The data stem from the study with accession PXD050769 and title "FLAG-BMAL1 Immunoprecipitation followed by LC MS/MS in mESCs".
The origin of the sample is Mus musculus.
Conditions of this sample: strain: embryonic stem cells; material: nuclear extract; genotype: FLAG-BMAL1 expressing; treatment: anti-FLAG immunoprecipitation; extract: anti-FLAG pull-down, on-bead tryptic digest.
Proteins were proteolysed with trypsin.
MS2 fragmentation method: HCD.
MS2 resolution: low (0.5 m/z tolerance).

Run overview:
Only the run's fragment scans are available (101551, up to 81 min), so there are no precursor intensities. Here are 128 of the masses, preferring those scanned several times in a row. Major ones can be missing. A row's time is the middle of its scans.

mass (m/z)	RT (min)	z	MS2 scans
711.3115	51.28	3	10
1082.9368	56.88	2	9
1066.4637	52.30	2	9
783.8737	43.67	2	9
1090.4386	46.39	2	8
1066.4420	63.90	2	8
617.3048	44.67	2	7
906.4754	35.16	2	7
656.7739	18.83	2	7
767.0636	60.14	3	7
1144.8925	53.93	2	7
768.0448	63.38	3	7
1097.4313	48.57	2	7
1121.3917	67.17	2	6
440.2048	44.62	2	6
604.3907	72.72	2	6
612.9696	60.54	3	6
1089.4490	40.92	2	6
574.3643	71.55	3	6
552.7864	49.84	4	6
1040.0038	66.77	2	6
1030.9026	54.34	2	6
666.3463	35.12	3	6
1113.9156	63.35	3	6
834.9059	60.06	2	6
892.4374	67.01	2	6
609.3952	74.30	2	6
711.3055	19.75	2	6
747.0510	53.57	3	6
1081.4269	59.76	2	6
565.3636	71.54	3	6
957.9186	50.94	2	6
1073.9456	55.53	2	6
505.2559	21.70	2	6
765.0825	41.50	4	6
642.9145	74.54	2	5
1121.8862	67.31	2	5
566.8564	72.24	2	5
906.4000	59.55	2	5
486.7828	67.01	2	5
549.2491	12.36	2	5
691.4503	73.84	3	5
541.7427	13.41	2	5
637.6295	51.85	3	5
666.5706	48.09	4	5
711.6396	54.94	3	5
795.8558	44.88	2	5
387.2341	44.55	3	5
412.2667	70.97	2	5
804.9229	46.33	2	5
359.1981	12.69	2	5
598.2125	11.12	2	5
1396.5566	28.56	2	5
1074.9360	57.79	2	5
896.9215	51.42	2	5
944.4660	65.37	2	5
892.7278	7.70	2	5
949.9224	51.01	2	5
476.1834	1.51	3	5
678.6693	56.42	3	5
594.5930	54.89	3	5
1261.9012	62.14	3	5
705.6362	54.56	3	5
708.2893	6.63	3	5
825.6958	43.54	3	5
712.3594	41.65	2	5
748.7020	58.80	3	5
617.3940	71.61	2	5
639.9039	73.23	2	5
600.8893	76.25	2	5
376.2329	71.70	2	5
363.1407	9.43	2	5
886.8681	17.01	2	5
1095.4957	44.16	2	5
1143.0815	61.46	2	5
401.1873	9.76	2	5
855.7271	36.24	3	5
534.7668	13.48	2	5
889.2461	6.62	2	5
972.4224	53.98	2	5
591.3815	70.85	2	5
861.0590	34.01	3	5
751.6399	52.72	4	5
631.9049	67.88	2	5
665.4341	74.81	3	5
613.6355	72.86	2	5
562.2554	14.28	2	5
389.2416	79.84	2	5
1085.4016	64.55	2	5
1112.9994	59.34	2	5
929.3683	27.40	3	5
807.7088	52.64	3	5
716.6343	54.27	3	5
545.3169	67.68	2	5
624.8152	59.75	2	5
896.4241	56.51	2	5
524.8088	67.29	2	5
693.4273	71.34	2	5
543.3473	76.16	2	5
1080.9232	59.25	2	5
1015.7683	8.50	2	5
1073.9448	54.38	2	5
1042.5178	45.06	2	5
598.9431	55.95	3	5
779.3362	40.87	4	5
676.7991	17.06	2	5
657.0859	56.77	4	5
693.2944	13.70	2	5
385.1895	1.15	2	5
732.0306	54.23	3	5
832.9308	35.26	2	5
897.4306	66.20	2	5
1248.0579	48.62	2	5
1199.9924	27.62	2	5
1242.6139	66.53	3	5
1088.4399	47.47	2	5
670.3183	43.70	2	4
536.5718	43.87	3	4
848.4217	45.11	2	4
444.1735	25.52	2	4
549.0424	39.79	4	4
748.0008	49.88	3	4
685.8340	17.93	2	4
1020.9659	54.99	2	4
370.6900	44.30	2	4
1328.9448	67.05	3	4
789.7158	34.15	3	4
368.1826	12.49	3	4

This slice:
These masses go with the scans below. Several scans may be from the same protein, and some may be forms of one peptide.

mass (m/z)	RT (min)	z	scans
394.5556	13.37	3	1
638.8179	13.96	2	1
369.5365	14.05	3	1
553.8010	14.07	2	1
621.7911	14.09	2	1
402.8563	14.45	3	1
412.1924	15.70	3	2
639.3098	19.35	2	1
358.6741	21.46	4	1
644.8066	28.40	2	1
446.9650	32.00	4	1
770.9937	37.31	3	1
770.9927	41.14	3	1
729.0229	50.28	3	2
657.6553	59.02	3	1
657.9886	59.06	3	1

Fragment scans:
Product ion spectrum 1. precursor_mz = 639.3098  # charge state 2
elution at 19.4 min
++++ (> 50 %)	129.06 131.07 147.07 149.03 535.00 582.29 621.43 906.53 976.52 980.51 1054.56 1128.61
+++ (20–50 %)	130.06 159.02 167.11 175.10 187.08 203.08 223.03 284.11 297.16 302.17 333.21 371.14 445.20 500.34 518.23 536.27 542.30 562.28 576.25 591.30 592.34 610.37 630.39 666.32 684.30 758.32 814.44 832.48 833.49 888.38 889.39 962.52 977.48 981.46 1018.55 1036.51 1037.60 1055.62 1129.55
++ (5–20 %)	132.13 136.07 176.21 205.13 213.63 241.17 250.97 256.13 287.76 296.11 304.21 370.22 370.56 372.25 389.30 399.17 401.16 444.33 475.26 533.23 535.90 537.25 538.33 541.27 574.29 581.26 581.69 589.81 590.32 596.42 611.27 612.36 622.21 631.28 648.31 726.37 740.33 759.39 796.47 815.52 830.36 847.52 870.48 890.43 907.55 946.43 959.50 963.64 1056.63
Peptide: N[+0.9840]SVSYNHTNIK
Assignment confidence: 0.98
Other candidates: nothing close
Protein: BCLAF1 and THRAP3 family member 3 (Bclaf3, A2AG58)
Marked peaks: 976.52: y8, 129.06: y1-18, 147.07: y1, 582.29: y10^2, 889.39: y7, 977.48: y8+i, 175.10: a2, 630.39: precursor-18^2, 203.08: b2, 666.32: b6, 284.11: b3-18, 302.17: b3, 1018.55: b9, 371.14: b4-18, 538.33: y9^2, 726.37: y6, 648.31: b6-18, 475.26: y4, 389.30: b4, 136.07: immonium Y, 890.43: y7+i

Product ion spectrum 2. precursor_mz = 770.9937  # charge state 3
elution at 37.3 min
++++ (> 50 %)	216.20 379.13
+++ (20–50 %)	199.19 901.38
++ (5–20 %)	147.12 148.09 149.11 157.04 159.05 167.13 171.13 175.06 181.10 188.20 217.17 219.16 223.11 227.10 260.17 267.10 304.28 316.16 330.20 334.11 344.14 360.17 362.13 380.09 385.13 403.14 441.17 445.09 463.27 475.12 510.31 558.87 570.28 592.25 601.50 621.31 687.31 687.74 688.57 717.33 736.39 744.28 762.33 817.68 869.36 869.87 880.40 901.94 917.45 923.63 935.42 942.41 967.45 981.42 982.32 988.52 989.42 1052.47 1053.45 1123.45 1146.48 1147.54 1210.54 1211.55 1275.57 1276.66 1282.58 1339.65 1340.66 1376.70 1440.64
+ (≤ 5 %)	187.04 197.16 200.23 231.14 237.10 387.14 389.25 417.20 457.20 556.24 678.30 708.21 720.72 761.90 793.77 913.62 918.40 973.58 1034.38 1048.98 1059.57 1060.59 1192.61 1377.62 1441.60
Peptide: SQYMPTYTESAATYM[+15.9949]EHER
Assignment confidence: 0.99
Other candidates: nothing close
Protein: BCLAF1 and THRAP3 family member 3 (Bclaf3, A2AG58)
Marked peaks: 216.20: b2, 379.13: b3, 901.38: y15^2, 199.19: b2-17, 362.13: b3-17, 1052.47: y8, 1210.54: y10, 981.42: y7, 1440.64: y12, 1339.65: y11, 1211.55: y10+i, 175.06: y1, 880.40: y6, 510.31: b4, 380.09: b3+i, 1053.45: y8+i, 1123.45: y9, 1340.66: y11+i, 304.28: y2, 188.20: a2, 982.32: y7+i, 570.28: y4, 717.33: y5, 1441.60: y12+i

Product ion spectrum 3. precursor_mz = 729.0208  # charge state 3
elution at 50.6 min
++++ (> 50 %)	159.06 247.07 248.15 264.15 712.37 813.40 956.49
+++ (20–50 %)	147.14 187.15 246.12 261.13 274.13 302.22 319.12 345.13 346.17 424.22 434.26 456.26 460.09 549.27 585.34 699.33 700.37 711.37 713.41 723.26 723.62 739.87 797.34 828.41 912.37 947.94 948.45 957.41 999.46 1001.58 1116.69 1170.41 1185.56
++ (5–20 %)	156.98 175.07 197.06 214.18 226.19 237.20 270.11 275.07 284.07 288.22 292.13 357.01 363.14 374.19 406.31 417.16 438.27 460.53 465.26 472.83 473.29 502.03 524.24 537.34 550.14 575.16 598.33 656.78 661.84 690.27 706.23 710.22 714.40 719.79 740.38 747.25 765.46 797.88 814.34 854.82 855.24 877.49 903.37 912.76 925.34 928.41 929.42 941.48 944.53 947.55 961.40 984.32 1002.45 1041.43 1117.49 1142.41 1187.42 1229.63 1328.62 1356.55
Peptide: GREIENEQIN[+0.9840]GPFYLYNK
Assignment confidence: 0.95
Other candidates: nothing close
Protein: BCLAF1 and THRAP3 family member 3 (Bclaf3, A2AG58)
Marked peaks: 956.49: b8, 147.14: y1, 585.34: b5, 1001.58: y8, 723.26: precursor-18^3, 957.41: b8+i, 1116.69: y9, 699.33: b6, 424.22: y3, 828.41: b7, 700.37: y5, 261.13: y2, 456.26: b4, 1229.63: y10, 537.34: y4, 944.53: y7, 1002.45: y8+i, 438.27: b4-18, 214.18: b2, 472.83: y7^2

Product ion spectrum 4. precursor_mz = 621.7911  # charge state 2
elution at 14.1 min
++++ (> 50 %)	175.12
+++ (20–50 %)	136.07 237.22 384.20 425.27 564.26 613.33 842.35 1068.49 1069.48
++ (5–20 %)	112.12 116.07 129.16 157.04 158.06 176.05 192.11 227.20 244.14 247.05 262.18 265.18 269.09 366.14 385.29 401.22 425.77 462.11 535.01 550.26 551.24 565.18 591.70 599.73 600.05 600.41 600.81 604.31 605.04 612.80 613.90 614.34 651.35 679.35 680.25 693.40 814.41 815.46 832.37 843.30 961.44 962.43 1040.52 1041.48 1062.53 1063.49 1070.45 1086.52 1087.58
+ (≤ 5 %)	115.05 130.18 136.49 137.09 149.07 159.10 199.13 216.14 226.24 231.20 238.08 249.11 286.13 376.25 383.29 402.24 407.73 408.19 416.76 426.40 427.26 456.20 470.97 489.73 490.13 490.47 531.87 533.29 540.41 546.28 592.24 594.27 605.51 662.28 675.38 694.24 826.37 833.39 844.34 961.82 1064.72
Peptide: YTEREYPER
Assignment confidence: 0.99
Other candidates: nothing close
Protein: BCLAF1 and THRAP3 family member 3 (Bclaf3, A2AG58)
Marked peaks: 175.12: y1, 1068.49: b8, 564.26: y4, 842.35: b6, 237.22: a2, 384.20: y3-17, 1069.48: b8+i, 425.27: y6^2, 401.22: y3, 612.80: precursor-18^2, 843.30: b6+i, 693.40: y5, 814.41: a6, 961.44: y7-17, 679.35: b5, 1062.53: y8-17, 158.06: y1-17, 651.35: a5, 265.18: b2, 247.05: b2-18, 832.37: y6-17, 565.18: y4+i, 366.14: a3, 550.26: b4, 385.29: y3-17+i, 675.38: y5-18, 833.39: y6-17+i, 286.13: y2-18, 376.25: b3-18, 383.29: y3-18, 694.24: y5+i, 662.28: b5-17, 533.29: b4-17, 402.24: y3+i, 546.28: y4-18

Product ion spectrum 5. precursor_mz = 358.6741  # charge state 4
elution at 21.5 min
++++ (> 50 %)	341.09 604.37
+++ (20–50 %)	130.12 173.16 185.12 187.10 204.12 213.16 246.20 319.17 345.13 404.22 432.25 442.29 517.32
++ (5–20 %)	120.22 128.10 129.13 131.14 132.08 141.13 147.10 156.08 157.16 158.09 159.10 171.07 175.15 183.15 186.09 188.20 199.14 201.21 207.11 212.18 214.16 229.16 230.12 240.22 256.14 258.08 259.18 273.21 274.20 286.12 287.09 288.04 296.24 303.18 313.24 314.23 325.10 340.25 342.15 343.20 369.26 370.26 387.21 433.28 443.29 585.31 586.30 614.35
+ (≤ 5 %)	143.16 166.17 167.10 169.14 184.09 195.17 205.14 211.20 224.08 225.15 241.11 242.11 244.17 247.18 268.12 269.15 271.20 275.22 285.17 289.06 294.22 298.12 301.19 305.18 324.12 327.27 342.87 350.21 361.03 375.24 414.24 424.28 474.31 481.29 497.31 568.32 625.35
Peptide: KEEWSFGAQGHR
Assignment confidence: 0.98
Other candidates: nothing close
Protein: BCLAF1 and THRAP3 family member 3 (Bclaf3, A2AG58)
Marked peaks: 185.12: y3^2, 404.22: b6^2, 175.15: y1, 387.21: b3, 369.26: y3, 159.10: immonium W, 120.22: immonium F, 625.35: y6, 497.31: y4, 568.32: y5

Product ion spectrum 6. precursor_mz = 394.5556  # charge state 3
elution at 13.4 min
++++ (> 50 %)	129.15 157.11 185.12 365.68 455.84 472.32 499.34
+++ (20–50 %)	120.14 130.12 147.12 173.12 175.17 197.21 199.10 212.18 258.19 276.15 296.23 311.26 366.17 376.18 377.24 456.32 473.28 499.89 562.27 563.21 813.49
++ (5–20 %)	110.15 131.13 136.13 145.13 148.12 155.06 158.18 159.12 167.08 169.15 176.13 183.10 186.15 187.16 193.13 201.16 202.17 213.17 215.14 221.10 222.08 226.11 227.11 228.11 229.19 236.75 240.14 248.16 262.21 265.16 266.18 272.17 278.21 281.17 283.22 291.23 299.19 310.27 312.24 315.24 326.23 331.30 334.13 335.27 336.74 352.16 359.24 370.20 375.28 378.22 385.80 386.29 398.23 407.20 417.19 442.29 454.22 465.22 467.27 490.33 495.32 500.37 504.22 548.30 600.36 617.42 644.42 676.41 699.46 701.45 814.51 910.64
Peptide: SPSPNVKPVEK
Assignment confidence: 0.99
Other candidates: nothing close
Protein: BCLAF1 and THRAP3 family member 3 (Bclaf3, A2AG58)
Marked peaks: 129.15: y1-18, 157.11: a2, 455.84: y8^2, 472.32: y4, 185.12: b2, 365.68: y10^3, 499.34: y9^2, 147.12: y1, 473.28: y4+i, 276.15: y2, 813.49: y7, 600.36: y5, 375.28: y3, 814.51: y7+i, 910.64: y8, 272.17: b3, 699.46: y6

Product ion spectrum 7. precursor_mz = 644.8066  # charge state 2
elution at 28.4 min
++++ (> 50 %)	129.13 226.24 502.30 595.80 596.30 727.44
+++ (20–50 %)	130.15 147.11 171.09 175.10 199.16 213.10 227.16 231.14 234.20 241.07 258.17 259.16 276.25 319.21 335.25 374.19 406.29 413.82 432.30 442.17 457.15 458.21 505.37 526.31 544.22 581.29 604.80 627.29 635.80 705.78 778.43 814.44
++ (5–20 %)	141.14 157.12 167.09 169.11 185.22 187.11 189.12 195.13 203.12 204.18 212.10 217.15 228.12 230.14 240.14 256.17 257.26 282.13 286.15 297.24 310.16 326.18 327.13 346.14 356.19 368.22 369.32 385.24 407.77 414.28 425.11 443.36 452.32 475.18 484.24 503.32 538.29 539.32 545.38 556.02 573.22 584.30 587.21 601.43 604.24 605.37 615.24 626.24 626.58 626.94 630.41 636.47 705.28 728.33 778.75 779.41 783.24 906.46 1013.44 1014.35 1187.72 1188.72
Peptide: [-17.0265]-QFDTSPKPEEK
Assignment confidence: 0.99
Other candidates: nothing close
Protein: BCLAF1 and THRAP3 family member 3 (Bclaf3, A2AG58)
Marked peaks: 129.13: y1-18, 727.44: y6, 502.30: y4, 276.25: y2, 241.07: b2-18, 147.11: y1, 259.16: b2, 258.17: y2-18, 458.21: b4-17, 814.44: y7, 544.22: b5-18, 231.14: a2, 374.19: b3, 635.80: precursor-18^2, 457.15: b4-18, 1013.44: b9, 475.18: b4, 630.41: y5, 503.32: y4+i, 356.19: b3-18, 728.33: y6+i, 484.24: y4-18, 346.14: a3, 1014.35: b9+i, 407.77: y7^2

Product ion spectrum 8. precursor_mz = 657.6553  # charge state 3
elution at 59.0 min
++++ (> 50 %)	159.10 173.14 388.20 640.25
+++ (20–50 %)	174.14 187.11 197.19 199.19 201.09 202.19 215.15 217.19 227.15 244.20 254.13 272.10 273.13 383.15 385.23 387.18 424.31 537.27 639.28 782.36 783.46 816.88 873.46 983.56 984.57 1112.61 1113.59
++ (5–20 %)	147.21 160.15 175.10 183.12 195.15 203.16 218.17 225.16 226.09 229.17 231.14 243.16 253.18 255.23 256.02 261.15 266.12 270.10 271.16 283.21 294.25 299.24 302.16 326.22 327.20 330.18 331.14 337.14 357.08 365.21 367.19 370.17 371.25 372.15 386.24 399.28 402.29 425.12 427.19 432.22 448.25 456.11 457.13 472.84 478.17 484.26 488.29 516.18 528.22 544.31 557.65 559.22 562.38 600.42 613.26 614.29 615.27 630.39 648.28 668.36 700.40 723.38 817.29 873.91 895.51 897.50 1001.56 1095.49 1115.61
Compared with scan 3, this peptide measures about 214.10 Da lighter. The peaks in common include scan 3's y1, y2, y3, y4, y5 and y8.
Peptide: EIENEQINGPFYLYNK
Assignment confidence: 0.90
Other candidates: nothing close
Protein: BCLAF1 and THRAP3 family member 3 (Bclaf3, A2AG58)
Marked peaks: 215.15: a2, 424.31: y3, 537.27: y4, 261.15: y2, 700.40: y5, 1001.56: y8, 1115.61: y9, 225.16: b2-18, 372.15: b3, 243.16: b2 or y2-18, 147.21: y1

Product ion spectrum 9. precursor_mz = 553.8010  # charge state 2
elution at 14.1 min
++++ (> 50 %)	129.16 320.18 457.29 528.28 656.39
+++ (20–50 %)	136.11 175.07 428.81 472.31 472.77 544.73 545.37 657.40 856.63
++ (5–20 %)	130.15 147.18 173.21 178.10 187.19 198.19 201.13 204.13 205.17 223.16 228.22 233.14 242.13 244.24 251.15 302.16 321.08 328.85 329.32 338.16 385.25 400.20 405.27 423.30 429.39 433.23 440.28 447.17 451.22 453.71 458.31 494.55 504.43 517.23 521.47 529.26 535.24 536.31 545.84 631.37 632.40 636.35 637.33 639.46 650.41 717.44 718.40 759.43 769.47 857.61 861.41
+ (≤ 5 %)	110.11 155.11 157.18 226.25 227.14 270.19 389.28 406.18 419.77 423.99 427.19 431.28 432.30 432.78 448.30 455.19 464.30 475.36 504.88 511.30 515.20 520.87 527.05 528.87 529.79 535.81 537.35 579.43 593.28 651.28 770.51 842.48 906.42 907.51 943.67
Peptide: YSSIKAPANR
Assignment confidence: 0.99
Other candidates: nothing close
Protein: BCLAF1 and THRAP3 family member 3 (Bclaf3, A2AG58)
Marked peaks: 528.28: y5, 656.39: y6, 457.29: y4, 320.18: b3-18, 472.31: y9^2, 544.73: precursor-18^2, 657.40: y6+i, 428.81: y8^2, 856.63: y8, 175.07: y1, 223.16: a2, 338.16: b3, 650.41: b6, 769.47: y7, 423.30: a4, 251.15: b2, 458.31: y4+i, 433.23: b4-18, 328.85: y6^2, 385.25: y7^2, 233.14: b2-18, 857.61: y8+i, 440.28: y4-17, 632.40: b6-18, 451.22: b4, 770.51: y7+i, 579.43: b5, 511.30: y5-17, 651.28: b6+i

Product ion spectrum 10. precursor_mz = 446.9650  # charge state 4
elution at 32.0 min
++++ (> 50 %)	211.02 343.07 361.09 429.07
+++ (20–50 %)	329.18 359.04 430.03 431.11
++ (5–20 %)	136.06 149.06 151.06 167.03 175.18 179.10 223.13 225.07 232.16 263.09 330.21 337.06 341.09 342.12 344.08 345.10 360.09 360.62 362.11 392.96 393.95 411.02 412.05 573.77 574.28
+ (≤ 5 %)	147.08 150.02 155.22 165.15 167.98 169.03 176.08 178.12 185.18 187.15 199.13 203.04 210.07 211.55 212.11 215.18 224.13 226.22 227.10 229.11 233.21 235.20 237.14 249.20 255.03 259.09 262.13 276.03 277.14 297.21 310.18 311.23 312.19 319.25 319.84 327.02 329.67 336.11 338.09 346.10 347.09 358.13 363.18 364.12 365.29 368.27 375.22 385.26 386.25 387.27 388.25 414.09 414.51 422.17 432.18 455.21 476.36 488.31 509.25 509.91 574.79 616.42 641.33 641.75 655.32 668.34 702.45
Peptide: FDTYKPHQEYFPGR
Assignment confidence: 0.90
Other candidates: nothing close
Protein: BCLAF1 and THRAP3 family member 3 (Bclaf3, A2AG58)
Marked peaks: 329.18: y3, 175.18: y1, 136.06: immonium Y, 263.09: b2, 232.16: y2, 364.12: b3

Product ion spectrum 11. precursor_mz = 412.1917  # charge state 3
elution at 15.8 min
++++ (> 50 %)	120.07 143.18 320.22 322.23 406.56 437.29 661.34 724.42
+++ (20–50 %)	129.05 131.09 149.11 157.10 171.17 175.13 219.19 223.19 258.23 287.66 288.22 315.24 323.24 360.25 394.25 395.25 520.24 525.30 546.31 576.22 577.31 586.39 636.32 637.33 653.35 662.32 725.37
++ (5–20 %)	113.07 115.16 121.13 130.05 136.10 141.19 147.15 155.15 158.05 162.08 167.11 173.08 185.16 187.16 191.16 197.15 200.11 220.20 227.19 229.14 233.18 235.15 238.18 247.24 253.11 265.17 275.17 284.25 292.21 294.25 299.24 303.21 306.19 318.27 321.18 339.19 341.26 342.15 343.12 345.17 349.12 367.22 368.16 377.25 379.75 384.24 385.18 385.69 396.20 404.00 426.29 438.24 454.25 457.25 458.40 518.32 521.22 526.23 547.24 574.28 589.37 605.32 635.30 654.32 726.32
Peptide: RYPEDHDFR
Assignment confidence: 0.99
Other candidates: nothing close
Protein: BCLAF1 and THRAP3 family member 3 (Bclaf3, A2AG58)
Marked peaks: 322.23: y2, 120.07: immonium F, 406.56: precursor-18^3, 437.29: y3, 661.34: b5, 320.22: b2, 175.13: y1, 287.66: y4^2, 546.31: b4, 662.32: b5+i, 157.10: y1-18, 345.17: y5^2, 136.10: immonium Y, 574.28: y4, 457.25: b7^2, 438.24: y3+i, 292.21: a2, 303.21: b2-17

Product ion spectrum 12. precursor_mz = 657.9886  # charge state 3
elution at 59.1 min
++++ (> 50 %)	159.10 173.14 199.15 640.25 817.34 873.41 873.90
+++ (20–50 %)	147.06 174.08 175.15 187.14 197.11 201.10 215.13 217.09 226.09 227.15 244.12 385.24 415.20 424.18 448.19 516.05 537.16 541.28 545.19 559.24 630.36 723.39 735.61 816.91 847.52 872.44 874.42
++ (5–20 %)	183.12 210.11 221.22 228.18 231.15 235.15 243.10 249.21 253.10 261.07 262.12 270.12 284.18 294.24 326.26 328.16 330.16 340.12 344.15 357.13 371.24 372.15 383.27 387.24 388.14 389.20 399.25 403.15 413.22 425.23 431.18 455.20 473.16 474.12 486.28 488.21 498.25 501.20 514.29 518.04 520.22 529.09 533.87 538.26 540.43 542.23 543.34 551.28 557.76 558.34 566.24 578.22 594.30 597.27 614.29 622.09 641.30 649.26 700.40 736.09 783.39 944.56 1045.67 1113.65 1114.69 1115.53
Peptide: EIENEQINGPFYLYNK picked at isotope +1
Assignment confidence: 0.90
Other candidates: nothing close
Protein: BCLAF1 and THRAP3 family member 3 (Bclaf3, A2AG58)
Marked peaks: 215.13: a2, 424.18: y3, 847.52: y6, 147.06: y1, 537.16: y4, 261.07: y2, 597.27: b5-18, 344.15: a3, 501.20: y8^2, 558.34: y9^2, 944.56: y7, 243.10: b2 or y2-18, 486.28: b4, 514.29: b9^2, 700.40: y5

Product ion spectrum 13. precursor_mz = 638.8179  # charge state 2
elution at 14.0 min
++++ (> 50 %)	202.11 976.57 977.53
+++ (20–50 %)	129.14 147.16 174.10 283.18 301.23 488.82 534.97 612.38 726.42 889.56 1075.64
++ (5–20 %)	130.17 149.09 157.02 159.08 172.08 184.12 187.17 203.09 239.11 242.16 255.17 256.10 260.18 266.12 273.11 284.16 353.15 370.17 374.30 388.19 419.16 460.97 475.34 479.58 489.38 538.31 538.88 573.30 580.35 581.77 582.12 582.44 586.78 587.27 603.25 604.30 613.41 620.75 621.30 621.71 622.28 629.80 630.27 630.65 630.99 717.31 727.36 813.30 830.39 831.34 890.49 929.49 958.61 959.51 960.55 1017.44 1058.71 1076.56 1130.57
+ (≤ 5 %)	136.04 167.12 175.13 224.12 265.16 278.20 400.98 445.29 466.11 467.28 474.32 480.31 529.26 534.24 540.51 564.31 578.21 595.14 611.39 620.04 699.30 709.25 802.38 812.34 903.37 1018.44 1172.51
Compared with scan 1, this peptide measures about 0.98 Da lighter. Recurring here: scan 1's y1, y4, y6, y7, y8 and y9^2.
Peptide: NSVSYNHTNIK
Assignment confidence: 0.99
Other candidates: nothing close
Protein: BCLAF1 and THRAP3 family member 3 (Bclaf3, A2AG58)
Marked peaks: 976.57: y8, 202.11: b2, 977.53: y8+i, 283.18: b3-18, 174.10: a2, 301.23: b3, 726.42: y6, 889.56: y7, 488.82: y8^2, 1075.64: y9, 612.38: y5, 129.14: y1-18, 147.16: y1, 475.34: y4, 538.31: y9^2, 184.12: b2-18, 959.51: y8-17, 581.77: y10^2, 374.30: y3, 890.49: y7+i, 1076.56: y9+i, 260.18: y2, 370.17: b4-18, 629.80: precursor-18^2, 613.41: y5+i, 1017.44: b9, 388.19: b4, 727.36: y6+i, 1130.57: b10, 960.55: y8-17+i, 273.11: a3, 445.29: y7^2, 802.38: b7, 534.24: b5-17, 1018.44: b9+i, 136.04: immonium Y, 903.37: b8

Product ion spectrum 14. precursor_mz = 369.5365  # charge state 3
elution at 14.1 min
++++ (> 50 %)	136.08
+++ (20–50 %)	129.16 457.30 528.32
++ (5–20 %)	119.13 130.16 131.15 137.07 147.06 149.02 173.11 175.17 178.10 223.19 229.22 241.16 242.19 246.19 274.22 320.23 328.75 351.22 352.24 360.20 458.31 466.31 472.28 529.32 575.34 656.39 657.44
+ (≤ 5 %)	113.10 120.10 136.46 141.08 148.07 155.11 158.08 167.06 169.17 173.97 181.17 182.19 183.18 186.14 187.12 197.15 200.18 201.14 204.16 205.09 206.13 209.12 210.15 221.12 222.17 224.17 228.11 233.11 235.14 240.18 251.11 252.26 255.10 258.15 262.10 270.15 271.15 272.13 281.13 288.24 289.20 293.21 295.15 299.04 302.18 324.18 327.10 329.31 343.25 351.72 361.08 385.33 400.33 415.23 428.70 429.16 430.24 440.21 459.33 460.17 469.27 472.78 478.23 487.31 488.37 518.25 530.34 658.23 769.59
The same neutral mass as scan 9, at another charge and at about the same time. The peaks in common include scan 9's b2, y1, y4, y5, y6, y6^2 and y9^2.
Peptide: YSSIKAPANR
Assignment confidence: 0.99
Other candidates: nothing close
Protein: BCLAF1 and THRAP3 family member 3 (Bclaf3, A2AG58)
Marked peaks: 136.08: immonium Y, 457.30: y4, 528.32: y5, 656.39: y6, 175.17: y1, 223.19: a2, 458.31: y4+i, 229.22: y4^2, 529.32: y5+i, 360.20: y3, 657.44: y6+i, 328.75: y6^2, 472.28: y9^2, 251.11: b2, 289.20: y2, 233.11: b2-18

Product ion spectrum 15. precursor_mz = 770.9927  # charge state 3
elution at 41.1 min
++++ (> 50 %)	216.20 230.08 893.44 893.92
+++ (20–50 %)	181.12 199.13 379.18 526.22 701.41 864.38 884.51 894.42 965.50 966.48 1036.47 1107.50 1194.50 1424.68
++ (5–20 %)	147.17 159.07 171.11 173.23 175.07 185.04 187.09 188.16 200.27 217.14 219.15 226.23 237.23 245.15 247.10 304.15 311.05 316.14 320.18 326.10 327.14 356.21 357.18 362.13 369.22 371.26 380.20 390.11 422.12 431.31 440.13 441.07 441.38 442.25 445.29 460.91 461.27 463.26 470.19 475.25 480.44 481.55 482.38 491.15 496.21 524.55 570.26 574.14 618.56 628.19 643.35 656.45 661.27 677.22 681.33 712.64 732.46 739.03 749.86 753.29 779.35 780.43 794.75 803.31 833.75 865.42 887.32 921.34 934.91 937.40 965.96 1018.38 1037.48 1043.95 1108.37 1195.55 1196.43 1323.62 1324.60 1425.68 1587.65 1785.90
The same precursor as scan 2, but 4 min later. A modification may sit on another residue here, which would move the fragments between the two sites. The peaks in common include that scan's b2, b3, y1, y2 and y4.
Peptide: SQYM[+15.9949]PTYTESAATYMEHER
Assignment confidence: 0.99
Other candidates: nothing close
Protein: BCLAF1 and THRAP3 family member 3 (Bclaf3, A2AG58)
Marked peaks: 216.20: b2, 893.44: y15^2, 1194.50: y10, 864.38: y6, 379.18: b3, 965.50: y7, 1424.68: y12, 199.13: b2-17, 1036.47: y8, 701.41: y5, 526.22: b4, 1107.50: y9, 884.51: y15-18^2, 1195.55: y10+i, 1425.68: y12+i, 1323.62: y11, 1037.48: y8+i, 570.26: y4, 441.38: y3, 362.13: b3-17, 175.07: y1, 794.75: y13^2, 1587.65: y13, 1324.60: y11+i, 304.15: y2, 1108.37: y9+i, 1785.90: y15, 865.42: y6+i, 887.32: b7, 1018.38: y8-18, 380.20: b3+i

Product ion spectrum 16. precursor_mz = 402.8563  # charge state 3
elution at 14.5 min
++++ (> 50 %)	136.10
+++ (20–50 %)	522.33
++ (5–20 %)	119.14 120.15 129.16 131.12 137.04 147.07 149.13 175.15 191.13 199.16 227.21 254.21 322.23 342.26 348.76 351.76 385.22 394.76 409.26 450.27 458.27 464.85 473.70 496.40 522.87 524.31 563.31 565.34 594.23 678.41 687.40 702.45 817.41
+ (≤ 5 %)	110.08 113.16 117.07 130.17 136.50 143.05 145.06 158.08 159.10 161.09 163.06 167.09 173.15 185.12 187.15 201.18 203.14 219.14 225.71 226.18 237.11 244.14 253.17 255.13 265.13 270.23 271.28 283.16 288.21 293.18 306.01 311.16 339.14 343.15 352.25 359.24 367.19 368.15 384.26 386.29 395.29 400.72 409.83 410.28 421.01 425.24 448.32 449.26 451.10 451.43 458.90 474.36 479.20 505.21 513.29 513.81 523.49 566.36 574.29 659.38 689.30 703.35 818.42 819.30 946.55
Peptide: YPEDHDFRK
Assignment confidence: 0.99
Other candidates: nothing close
Protein: BCLAF1 and THRAP3 family member 3 (Bclaf3, A2AG58)
Marked peaks: 136.10: immonium Y, 450.27: y3, 129.16: y1-18, 147.07: y1, 120.15: immonium F, 817.41: y6, 565.34: y4, 702.45: y5, 409.26: y6^2, 473.70: y7^2, 946.55: y7, 818.42: y6+i, 110.08: immonium H, 283.16: y4^2, 566.36: y4+i, 703.35: y5+i, 451.10: y3+i, 505.21: b4

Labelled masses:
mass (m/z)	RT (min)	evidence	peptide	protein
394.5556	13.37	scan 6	SPSPNVKPVEK	Bclaf3
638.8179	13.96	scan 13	NSVSYNHTNIK	Bclaf3
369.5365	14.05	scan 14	YSSIKAPANR	Bclaf3
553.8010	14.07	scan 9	YSSIKAPANR	Bclaf3
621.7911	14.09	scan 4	YTEREYPER	Bclaf3
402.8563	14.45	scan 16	YPEDHDFRK	Bclaf3
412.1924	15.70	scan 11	RYPEDHDFR	Bclaf3
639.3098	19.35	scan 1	N[+0.9840]SVSYNHTNIK	Bclaf3
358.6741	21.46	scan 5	KEEWSFGAQGHR	Bclaf3
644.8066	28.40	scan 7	[-17.0265]-QFDTSPKPEEK	Bclaf3
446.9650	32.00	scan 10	FDTYKPHQEYFPGR	Bclaf3
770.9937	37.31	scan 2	SQYMPTYTESAATYM[+15.9949]EHER	Bclaf3
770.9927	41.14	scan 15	SQYM[+15.9949]PTYTESAATYMEHER	Bclaf3
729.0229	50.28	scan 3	GREIENEQIN[+0.9840]GPFYLYNK	Bclaf3
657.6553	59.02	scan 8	EIENEQINGPFYLYNK	Bclaf3
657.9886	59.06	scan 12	EIENEQINGPFYLYNK picked at isotope +1	Bclaf3

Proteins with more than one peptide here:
- Scans 1, 2, 3, 4, 5, 6, 7, 8, 9, 10, 11, 12, 13, 14, 15 and 16: 12 peptides of BCLAF1 and THRAP3 family member 3 (Bclaf3, A2AG58). These scans cover residues 78-102, 109-127, 222-231, 269-289, 329-338, 348-376 and 406-416 of its 752 residues.